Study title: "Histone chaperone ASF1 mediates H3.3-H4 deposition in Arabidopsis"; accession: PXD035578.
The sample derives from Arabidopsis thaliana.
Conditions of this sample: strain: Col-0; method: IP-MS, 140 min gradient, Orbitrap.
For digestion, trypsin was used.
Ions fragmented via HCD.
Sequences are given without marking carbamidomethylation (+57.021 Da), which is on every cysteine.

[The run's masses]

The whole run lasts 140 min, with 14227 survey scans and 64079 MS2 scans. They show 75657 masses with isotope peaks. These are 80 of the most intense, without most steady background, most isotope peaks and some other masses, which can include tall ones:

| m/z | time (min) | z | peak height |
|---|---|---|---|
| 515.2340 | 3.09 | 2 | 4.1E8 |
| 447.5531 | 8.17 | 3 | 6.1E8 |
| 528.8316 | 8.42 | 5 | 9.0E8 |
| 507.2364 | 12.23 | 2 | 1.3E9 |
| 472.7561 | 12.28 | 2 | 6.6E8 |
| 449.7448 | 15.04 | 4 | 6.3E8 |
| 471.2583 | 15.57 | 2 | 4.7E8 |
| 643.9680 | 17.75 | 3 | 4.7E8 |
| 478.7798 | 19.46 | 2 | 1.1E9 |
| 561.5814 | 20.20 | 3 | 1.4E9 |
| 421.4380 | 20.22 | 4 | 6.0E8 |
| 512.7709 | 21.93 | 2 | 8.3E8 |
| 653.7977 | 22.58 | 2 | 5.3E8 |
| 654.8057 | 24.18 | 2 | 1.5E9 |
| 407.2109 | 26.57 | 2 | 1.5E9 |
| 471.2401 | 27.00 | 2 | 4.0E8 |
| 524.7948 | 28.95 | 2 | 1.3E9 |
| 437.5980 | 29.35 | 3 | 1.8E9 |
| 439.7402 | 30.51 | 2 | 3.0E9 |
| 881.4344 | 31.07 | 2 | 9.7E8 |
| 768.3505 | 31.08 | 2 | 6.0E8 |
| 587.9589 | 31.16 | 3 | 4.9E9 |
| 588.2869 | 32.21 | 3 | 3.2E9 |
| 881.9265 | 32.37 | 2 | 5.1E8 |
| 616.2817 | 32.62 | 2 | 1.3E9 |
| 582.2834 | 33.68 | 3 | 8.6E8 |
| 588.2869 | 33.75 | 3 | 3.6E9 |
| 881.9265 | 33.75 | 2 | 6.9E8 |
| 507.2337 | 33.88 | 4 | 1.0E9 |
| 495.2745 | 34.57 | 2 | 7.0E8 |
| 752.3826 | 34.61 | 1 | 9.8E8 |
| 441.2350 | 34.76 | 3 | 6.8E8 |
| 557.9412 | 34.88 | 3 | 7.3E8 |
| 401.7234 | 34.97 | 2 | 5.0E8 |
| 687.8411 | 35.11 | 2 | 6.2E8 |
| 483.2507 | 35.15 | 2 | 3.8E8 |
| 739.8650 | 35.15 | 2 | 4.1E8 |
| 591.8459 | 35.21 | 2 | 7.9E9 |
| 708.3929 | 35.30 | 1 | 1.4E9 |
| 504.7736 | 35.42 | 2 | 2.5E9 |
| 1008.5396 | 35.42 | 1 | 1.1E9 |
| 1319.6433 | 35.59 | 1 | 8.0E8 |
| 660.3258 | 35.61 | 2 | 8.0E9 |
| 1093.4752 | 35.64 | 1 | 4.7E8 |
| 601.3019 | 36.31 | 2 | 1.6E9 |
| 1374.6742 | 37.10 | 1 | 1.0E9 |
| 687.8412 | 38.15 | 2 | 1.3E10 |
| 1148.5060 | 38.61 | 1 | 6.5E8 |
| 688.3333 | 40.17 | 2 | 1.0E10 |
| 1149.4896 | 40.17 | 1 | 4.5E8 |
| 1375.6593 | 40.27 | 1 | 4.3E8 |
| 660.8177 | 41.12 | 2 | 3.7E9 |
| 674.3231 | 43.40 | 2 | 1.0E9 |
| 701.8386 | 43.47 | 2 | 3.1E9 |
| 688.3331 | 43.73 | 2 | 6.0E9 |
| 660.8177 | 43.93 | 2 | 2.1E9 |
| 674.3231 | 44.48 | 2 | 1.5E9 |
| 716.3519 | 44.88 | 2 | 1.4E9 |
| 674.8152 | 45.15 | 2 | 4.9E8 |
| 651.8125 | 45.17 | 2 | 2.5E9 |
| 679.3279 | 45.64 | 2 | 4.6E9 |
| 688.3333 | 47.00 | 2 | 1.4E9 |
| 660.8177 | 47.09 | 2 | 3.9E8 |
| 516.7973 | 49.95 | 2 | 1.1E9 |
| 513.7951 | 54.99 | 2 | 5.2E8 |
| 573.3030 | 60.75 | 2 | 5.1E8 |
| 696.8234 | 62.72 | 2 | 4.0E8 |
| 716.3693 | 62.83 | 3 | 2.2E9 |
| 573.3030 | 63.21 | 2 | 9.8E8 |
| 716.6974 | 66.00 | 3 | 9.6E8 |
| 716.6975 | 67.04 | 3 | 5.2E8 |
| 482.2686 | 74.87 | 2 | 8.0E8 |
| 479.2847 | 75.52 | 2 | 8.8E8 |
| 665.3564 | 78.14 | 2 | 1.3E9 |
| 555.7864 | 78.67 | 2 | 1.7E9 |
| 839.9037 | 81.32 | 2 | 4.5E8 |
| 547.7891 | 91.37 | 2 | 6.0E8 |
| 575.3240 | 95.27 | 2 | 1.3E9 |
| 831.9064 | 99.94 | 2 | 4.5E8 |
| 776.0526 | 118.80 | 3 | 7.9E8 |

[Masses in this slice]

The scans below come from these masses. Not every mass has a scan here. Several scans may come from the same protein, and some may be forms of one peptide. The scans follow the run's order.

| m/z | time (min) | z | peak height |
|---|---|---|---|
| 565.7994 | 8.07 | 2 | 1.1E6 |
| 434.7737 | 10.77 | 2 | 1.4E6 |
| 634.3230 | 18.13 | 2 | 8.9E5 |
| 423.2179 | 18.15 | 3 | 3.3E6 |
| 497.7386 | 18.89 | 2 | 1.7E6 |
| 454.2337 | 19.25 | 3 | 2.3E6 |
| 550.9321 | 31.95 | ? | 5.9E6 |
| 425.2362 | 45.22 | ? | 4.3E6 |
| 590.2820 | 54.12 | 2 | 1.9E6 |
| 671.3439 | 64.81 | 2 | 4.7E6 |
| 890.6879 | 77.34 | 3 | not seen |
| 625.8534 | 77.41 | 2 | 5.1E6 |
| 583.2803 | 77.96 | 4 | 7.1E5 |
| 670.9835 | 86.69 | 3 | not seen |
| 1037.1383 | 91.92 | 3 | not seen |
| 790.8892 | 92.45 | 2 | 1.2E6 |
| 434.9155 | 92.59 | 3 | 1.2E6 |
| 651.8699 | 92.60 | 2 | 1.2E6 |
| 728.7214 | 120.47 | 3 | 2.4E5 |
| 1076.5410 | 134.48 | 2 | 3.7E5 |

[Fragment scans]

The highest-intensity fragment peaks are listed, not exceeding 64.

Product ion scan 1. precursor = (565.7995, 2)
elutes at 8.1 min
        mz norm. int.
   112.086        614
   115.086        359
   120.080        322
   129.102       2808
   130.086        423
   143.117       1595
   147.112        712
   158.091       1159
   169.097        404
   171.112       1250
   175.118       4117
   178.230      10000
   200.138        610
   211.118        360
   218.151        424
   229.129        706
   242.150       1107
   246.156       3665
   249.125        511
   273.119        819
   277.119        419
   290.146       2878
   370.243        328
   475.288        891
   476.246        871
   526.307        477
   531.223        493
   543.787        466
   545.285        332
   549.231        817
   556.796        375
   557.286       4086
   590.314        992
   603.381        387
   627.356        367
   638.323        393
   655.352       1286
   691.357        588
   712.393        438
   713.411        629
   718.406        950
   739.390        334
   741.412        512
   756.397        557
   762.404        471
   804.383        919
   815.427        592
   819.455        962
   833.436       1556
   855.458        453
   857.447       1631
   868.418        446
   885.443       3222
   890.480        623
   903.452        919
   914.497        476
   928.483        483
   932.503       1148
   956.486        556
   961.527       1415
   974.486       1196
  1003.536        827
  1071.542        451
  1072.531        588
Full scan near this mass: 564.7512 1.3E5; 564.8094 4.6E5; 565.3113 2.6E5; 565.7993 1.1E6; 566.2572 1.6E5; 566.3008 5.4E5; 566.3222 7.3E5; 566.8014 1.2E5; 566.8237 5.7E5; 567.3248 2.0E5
Call: RAVGAAETEAR
Est. probability: 99%
Runners-up: none in contention
Peak assignments: 112.086 immonium R-NH3, 158.091 y1-NH3, 175.118 y1, 211.118 b2-NH3, 229.129 y2-NH3, 246.156 y2, 476.246 y4, 526.307 b6, 556.796 precursor-H2O++, 557.286 precursor-NH3++, 627.356 a7, 638.323 b7-NH3, 655.352 b7, 756.397 b8, 804.383 y8, 857.447 a9, 868.418 b9-NH3, 885.443 b9, 903.452 y9, 928.483 a10, 956.486 b10, 974.486 y10

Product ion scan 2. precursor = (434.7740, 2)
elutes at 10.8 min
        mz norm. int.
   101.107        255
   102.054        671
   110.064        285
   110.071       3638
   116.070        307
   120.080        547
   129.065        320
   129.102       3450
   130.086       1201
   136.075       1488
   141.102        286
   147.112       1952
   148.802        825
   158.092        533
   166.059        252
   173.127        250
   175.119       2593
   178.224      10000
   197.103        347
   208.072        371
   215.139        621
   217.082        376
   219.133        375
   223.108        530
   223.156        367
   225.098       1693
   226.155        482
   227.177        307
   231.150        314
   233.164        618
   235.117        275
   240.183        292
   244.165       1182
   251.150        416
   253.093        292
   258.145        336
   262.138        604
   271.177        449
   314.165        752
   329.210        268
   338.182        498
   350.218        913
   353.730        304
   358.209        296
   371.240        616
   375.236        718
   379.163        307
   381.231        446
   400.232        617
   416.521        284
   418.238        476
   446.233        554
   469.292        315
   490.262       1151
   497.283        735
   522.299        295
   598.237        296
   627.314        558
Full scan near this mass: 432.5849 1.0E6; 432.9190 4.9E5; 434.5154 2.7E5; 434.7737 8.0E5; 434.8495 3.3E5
Call: unknown

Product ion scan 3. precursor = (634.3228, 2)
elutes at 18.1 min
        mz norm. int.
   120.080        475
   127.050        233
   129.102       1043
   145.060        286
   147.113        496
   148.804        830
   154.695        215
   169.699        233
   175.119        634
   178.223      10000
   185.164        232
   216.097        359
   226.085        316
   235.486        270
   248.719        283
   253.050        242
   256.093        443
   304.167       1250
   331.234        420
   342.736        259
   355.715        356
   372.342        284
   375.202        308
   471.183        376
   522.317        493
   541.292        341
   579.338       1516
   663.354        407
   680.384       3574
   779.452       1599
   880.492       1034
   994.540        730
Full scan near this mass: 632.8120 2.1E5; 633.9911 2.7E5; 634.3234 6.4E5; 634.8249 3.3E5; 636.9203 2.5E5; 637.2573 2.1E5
Call: GSENTVTGPHIR
Est. probability: 99%
Runners-up: none in contention
Peak assignments: 127.050 b2-H2O, 145.060 b2, 175.119 y1, 256.093 b3-H2O, 471.183 b5-H2O, 522.317 y4, 579.338 y5, 663.354 y6-NH3, 680.384 y6, 779.452 y7, 880.492 y8, 994.540 y9

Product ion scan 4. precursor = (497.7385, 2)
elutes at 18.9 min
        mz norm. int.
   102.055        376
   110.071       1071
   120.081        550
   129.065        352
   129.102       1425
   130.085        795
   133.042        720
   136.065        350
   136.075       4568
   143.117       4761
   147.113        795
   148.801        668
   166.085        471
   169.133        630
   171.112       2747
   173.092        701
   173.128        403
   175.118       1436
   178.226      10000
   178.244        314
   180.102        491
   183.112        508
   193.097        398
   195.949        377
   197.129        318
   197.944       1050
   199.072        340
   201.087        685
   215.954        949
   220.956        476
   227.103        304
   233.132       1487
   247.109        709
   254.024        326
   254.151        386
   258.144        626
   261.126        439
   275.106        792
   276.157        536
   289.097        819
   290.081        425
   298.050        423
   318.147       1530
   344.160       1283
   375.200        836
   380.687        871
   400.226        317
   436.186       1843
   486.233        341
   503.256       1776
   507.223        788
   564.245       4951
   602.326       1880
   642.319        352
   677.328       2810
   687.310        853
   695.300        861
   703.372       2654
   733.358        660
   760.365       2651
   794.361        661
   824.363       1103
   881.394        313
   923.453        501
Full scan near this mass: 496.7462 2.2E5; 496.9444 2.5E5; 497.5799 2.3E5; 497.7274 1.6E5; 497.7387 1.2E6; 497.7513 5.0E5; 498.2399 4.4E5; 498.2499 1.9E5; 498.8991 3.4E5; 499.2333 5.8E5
Call: AVM(ox)IGACEK
Est. probability: 99%
Runners-up: none in contention
Peak assignments: 102.055 immonium E, 129.102 y1-H2O, 130.085 y1-NH3, 133.042 immonium C(cam), 143.117 a2, 147.113 y1, 171.112 b2, 254.151 b3-CH4SO, 258.144 y2-H2O, 276.157 y2, 289.097 int GAC, 318.147 b3, 436.186 y3, 507.223 y4, 564.245 y5, 677.328 y6, 760.365 y7-CH4SO, 824.363 y7
Looks chimeric with: AGYTVQAER (2+, m/z 497.75): 129.065 b2, 175.118 y1, 375.200 y3, 503.256 y4, 602.326 y5, 703.372 y6, 923.453 y8

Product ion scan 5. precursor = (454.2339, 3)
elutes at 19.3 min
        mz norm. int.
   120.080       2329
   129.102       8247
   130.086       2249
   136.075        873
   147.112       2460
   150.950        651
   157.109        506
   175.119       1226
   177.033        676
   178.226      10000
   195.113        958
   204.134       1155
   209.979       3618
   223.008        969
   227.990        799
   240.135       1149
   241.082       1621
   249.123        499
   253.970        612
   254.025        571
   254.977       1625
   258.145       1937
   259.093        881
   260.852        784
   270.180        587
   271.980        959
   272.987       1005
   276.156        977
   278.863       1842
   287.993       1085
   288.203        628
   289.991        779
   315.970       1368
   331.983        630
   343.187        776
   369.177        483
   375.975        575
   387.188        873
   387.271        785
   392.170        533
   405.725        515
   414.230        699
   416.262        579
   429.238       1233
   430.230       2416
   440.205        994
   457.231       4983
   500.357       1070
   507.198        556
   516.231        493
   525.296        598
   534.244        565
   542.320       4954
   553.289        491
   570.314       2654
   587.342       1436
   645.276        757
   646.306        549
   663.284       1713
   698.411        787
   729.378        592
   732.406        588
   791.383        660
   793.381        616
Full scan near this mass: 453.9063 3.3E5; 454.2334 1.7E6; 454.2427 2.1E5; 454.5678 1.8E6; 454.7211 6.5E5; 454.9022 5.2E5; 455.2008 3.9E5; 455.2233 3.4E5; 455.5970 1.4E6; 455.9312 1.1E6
Call: RWNIKEEEEK
Est. probability: 99%
Runners-up: none in contention
Peak assignments: 129.102 y1-H2O, 130.086 y1-NH3, 147.112 y1, 258.145 y2-H2O, 276.156 y2, 343.187 b2, 387.188 y3-H2O, 414.230 b6++, 429.238 a3, 440.205 b3-NH3, 457.231 b3, 516.231 y4-H2O, 534.244 y4, 542.320 a4, 553.289 b4-NH3, 570.314 b4, 645.276 y5-H2O, 663.284 y5, 698.411 b5, 791.383 y6

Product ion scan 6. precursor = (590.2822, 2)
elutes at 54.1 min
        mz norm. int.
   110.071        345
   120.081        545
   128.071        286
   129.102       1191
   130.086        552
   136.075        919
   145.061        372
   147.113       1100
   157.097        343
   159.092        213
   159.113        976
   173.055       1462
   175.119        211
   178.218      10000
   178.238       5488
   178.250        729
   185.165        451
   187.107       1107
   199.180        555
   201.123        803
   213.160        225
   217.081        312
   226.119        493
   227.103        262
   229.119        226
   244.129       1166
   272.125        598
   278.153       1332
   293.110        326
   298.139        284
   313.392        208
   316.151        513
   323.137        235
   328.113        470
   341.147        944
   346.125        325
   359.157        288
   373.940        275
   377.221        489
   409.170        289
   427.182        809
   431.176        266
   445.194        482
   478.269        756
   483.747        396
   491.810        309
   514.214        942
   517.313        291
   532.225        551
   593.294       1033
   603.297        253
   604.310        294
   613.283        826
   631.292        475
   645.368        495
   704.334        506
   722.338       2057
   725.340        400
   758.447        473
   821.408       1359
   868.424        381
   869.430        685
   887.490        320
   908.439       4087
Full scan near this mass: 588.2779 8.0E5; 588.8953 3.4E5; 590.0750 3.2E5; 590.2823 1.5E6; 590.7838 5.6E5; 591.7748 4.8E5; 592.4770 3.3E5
Call: no reliable match

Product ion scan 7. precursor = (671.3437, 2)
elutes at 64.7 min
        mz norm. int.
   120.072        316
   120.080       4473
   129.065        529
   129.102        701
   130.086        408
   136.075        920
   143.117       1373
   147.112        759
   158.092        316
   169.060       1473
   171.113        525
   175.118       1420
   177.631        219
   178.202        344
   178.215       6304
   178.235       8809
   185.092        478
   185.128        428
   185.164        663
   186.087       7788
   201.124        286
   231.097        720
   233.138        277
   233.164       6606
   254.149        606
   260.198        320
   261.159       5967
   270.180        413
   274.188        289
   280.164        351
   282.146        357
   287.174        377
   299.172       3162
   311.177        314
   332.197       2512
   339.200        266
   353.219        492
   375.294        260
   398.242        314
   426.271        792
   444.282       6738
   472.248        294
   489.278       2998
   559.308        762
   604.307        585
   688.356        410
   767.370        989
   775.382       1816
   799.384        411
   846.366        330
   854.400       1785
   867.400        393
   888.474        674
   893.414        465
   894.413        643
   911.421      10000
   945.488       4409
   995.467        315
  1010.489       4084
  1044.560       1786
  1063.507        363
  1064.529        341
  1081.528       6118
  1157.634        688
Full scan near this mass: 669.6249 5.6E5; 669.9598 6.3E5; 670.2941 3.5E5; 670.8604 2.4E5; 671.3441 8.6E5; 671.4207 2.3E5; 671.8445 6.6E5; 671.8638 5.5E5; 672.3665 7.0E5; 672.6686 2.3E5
Call: FLAVGSYDNTVR
Est. probability: 99%
Runners-up: none in contention
Peak assignments: 120.080 immonium F, 136.075 immonium Y, 143.117 int AV-CO, 158.092 y1-NH3, 171.113 int AV, 175.118 y1, 185.128 int LA, 201.124 int TV, 233.164 a2, 261.159 b2, 274.188 y2, 332.197 b3, 472.248 y4-NH3, 489.278 y4, 604.307 y5, 767.370 y6, 854.400 y7, 893.414 y8-H2O, 911.421 y8, 1010.489 y9, 1063.507 y10-H2O, 1081.528 y10
Looks chimeric with: GQLVGLSEDPSIK (2+, m/z 671.87): 147.112 y1, 186.087 b2, 260.198 y2, 299.172 b3, 398.242 b4, 444.282 y4, 559.308 y5, 688.356 y6, 775.382 y7, 888.474 y8, 945.488 y9, 1044.560 y10, 1157.634 y11

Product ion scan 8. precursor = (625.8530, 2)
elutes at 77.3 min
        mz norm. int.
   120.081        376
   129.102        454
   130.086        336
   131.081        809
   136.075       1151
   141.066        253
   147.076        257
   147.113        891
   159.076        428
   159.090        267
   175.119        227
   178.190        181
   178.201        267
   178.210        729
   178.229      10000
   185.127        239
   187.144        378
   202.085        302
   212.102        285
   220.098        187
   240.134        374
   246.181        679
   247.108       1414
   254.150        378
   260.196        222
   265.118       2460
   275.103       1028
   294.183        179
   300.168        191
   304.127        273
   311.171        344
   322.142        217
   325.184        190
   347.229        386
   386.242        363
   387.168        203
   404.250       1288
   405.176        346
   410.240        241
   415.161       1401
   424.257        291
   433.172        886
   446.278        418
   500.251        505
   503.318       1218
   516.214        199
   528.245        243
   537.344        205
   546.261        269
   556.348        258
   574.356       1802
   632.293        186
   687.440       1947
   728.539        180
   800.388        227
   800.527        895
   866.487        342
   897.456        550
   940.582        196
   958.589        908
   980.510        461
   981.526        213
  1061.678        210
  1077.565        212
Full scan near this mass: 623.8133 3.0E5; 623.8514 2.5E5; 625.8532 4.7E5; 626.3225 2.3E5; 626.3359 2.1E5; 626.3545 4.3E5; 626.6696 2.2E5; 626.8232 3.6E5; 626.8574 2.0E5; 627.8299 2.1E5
Call: EYGTLLAVGTVK
Est. probability: 99%
Runners-up: none in contention
Peak assignments: 129.102 y1-H2O, 130.086 y1-NH3, 136.075 immonium Y, 147.113 y1, 246.181 y2, 265.118 a2, 275.103 b2-H2O, 322.142 a3, 347.229 y3, 386.242 y4-H2O, 404.250 y4, 433.172 b4-H2O, 503.318 y5, 546.261 b5-H2O, 556.348 y6-H2O, 574.356 y6, 687.440 y7, 800.527 y8, 940.582 y10-H2O, 958.589 y10

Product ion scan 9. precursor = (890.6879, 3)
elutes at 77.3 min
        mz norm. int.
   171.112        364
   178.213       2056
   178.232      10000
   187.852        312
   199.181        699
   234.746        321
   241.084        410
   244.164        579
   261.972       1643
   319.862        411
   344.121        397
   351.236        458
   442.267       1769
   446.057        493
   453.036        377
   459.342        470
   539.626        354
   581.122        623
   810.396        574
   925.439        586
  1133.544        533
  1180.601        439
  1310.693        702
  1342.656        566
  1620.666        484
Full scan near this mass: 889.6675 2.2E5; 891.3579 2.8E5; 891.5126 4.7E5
Call: unknown

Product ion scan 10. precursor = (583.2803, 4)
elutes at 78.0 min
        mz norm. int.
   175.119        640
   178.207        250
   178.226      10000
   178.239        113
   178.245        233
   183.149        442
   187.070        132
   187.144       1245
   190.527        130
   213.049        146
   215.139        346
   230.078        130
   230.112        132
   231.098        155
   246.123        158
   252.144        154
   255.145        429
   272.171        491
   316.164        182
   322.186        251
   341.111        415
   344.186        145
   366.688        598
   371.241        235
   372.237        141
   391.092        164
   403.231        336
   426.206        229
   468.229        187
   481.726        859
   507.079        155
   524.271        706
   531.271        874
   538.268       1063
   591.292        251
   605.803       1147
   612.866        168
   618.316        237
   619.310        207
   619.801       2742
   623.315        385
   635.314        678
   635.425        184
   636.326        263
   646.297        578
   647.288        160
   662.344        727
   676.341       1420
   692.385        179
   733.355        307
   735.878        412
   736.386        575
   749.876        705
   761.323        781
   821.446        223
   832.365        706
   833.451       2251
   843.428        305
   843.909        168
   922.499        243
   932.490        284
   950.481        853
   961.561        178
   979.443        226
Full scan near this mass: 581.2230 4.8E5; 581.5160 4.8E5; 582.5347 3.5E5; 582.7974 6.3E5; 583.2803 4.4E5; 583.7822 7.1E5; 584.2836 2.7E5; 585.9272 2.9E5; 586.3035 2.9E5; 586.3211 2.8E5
Call: YRRDENQLYIFADDCVPR
Est. probability: 99%
Runners-up: none in contention
Peak assignments: 175.119 y1, 255.145 y2-NH3, 272.171 y2, 371.241 y3, 391.092 int DDC, 481.726 b7++, 531.271 y4, 538.268 b8++, 619.801 b9++, 646.297 y5, 676.341 b10++, 749.876 b11++, 761.323 y6, 832.365 y7

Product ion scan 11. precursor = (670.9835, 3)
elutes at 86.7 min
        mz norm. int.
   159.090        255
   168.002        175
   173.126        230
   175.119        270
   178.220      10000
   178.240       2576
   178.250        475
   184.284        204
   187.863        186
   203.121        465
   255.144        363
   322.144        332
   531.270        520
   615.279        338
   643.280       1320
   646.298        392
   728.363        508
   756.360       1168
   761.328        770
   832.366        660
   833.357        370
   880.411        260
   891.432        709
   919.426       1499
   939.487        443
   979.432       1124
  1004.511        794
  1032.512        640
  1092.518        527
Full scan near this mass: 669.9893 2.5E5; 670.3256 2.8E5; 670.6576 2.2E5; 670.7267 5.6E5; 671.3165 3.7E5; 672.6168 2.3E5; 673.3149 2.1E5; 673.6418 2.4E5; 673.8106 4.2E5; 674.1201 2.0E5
Against scan 10, the neutral mass is about 319.16 Da lighter. Shared peaks include that scan's y1, y4, y5, y6 and y7. Shifted by that mass, divided by the ion's charge: that scan's b7++ to 322.144 (b5++ here).
Call: RDENQLYIFADDCVPR
Est. probability: 99%
Runners-up: none in contention
Peak assignments: 175.119 y1, 255.144 y2-NH3, 322.144 b5++, 531.270 y4, 643.280 b5, 646.298 y5, 756.360 b6, 761.328 y6, 832.366 y7, 891.432 a7, 919.426 b7, 979.432 y8, 1004.511 a8, 1032.512 b8, 1092.518 y9

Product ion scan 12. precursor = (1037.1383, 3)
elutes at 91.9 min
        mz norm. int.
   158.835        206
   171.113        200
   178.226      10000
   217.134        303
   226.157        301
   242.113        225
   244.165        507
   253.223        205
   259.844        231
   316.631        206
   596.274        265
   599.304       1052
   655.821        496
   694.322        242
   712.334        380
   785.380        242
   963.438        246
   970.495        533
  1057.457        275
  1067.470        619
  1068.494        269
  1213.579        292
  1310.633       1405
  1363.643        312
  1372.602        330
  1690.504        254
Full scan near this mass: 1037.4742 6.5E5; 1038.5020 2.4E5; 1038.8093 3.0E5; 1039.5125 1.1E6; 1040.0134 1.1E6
Call: SGPFSSDDSFGSSGVAGSGLPGGEGKWPEEPK
Est. probability: 60%
Runners-up: none in contention
Peak assignments: 242.113 b3, 244.165 y2, 599.304 y5, 655.821 y12++, 785.380 y6, 970.495 y8, 1213.579 y11, 1310.633 y12

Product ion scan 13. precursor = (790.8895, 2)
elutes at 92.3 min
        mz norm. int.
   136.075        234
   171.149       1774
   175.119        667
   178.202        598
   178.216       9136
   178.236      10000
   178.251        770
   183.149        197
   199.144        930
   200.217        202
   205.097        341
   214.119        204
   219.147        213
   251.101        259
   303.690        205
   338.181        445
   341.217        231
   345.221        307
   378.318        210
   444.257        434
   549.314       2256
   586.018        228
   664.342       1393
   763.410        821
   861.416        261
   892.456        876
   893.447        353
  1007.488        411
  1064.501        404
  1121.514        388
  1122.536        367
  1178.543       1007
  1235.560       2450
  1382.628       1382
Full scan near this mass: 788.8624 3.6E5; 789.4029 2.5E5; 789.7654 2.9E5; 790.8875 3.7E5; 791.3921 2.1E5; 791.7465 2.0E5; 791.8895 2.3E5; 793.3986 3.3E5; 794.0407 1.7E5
Call: VVFGGGGDEVDGFGIR
Est. probability: 99%
Runners-up: none in contention
Peak assignments: 171.149 a2, 175.119 y1, 199.144 b2, 345.221 y3, 549.314 y5, 664.342 y6, 763.410 y7, 892.456 y8, 1007.488 y9, 1064.501 y10, 1121.514 y11, 1178.543 y12, 1235.560 y13, 1382.628 y14

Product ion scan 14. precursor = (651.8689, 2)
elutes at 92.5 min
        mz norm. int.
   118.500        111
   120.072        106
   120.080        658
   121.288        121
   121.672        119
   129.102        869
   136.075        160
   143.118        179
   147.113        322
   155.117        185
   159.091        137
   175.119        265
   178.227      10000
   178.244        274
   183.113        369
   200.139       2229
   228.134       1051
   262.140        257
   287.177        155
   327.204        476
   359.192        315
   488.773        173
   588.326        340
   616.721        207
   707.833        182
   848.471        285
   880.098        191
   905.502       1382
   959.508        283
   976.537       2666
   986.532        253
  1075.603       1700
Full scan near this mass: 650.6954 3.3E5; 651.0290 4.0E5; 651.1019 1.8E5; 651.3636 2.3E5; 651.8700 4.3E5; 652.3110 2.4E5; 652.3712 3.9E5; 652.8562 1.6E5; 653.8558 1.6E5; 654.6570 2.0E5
Call: NLVAGFIHIYR
Est. probability: 99%
Runners-up: none in contention
Peak assignments: 120.080 immonium F, 136.075 immonium Y, 175.119 y1, 200.139 a2, 228.134 b2, 327.204 b3, 488.773 y8++, 588.326 y4, 848.471 y6, 905.502 y7, 959.508 y8-NH3, 976.537 y8, 1075.603 y9

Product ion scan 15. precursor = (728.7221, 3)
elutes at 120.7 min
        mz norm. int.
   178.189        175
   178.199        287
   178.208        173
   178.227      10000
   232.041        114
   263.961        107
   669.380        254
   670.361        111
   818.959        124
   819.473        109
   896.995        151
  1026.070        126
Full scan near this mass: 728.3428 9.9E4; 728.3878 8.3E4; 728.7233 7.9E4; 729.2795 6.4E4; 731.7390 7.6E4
Call: DFQGVEGLPPLTEIENLRR selected as M+1
Est. probability: 60%
Runners-up: none in contention
Peak assignments: 669.380 y11++, 670.361 y5-NH3, 818.959 y14++, 896.995 y16++

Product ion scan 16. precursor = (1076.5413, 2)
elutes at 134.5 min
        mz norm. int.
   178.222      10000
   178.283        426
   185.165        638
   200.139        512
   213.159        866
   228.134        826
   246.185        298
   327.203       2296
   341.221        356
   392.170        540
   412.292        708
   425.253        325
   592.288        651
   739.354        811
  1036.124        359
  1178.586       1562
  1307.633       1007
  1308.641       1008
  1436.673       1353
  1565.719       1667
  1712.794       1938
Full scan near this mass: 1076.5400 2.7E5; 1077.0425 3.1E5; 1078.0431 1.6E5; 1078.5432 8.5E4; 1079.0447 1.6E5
Call: VLNIFEEETPQIFSLCGR
Est. probability: 99%
Runners-up: none in contention
Peak assignments: 185.165 a2, 200.139 int LN-CO, 213.159 b2, 228.134 int LN, 327.203 b3, 392.170 y3, 592.288 y5, 739.354 y6, 1178.586 y10, 1307.633 y11, 1308.641 y11 isotope, 1436.673 y12, 1565.719 y13, 1712.794 y14

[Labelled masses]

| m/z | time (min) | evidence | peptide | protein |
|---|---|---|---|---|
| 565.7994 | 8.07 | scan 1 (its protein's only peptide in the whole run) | RAVGAAETEAR | DCAF1 (rests on one peptide) |
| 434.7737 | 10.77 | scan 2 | unassigned | - |
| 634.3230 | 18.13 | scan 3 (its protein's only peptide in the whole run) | GSENTVTGPHIR | PIP5K9 (rests on one peptide) |
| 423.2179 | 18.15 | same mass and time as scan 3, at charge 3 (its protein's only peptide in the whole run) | GSENTVTGPHIR | PIP5K9 (rests on one peptide) |
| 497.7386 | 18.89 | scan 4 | AVM(ox)IGACEK | SAP130A |
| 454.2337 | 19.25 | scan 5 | RWNIKEEEEK | RPS9M |
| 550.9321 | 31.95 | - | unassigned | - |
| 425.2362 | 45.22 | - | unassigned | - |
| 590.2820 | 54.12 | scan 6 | unassigned | - |
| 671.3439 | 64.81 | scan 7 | FLAVGSYDNTVR | SAP130A |
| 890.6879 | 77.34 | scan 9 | unassigned | - |
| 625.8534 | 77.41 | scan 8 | EYGTLLAVGTVK | SAP130A |
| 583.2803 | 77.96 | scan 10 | YRRDENQLYIFADDCVPR | SAP130A |
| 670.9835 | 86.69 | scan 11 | RDENQLYIFADDCVPR | SAP130A |
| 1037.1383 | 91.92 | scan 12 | SGPFSSDDSFGSSGVAGSGLPGGEGKWPEEPK (uncertain) | RPS9M, if the peptide is right |
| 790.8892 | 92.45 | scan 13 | VVFGGGGDEVDGFGIR | RPS9M |
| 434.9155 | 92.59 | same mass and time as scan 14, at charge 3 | NLVAGFIHIYR | SAP130A |
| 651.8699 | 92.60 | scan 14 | NLVAGFIHIYR | SAP130A |
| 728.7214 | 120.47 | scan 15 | DFQGVEGLPPLTEIENLRR selected as M+1 (uncertain) | RPS9M, if the peptide is right |
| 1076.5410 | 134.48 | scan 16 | VLNIFEEETPQIFSLCGR | SAP130A |

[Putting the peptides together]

- Scans 4, 7, 8, 10, 11, 14 and 16: 7 peptides of Spliceosome-associated protein 130 A (SAP130A, P0DKL4). These scans cover residues 128-136, 410-427, 601-612, 897-908, 917-927 and 1012-1029 of its 1214 residues.
- Scans 5 and 13: 2 peptides of Small ribosomal subunit protein uS9m (RPS9M, Q8L6Z4). These scans cover residues 99-108 and 147-162 of its 430 residues. Scans 12 and 15 may belong here too.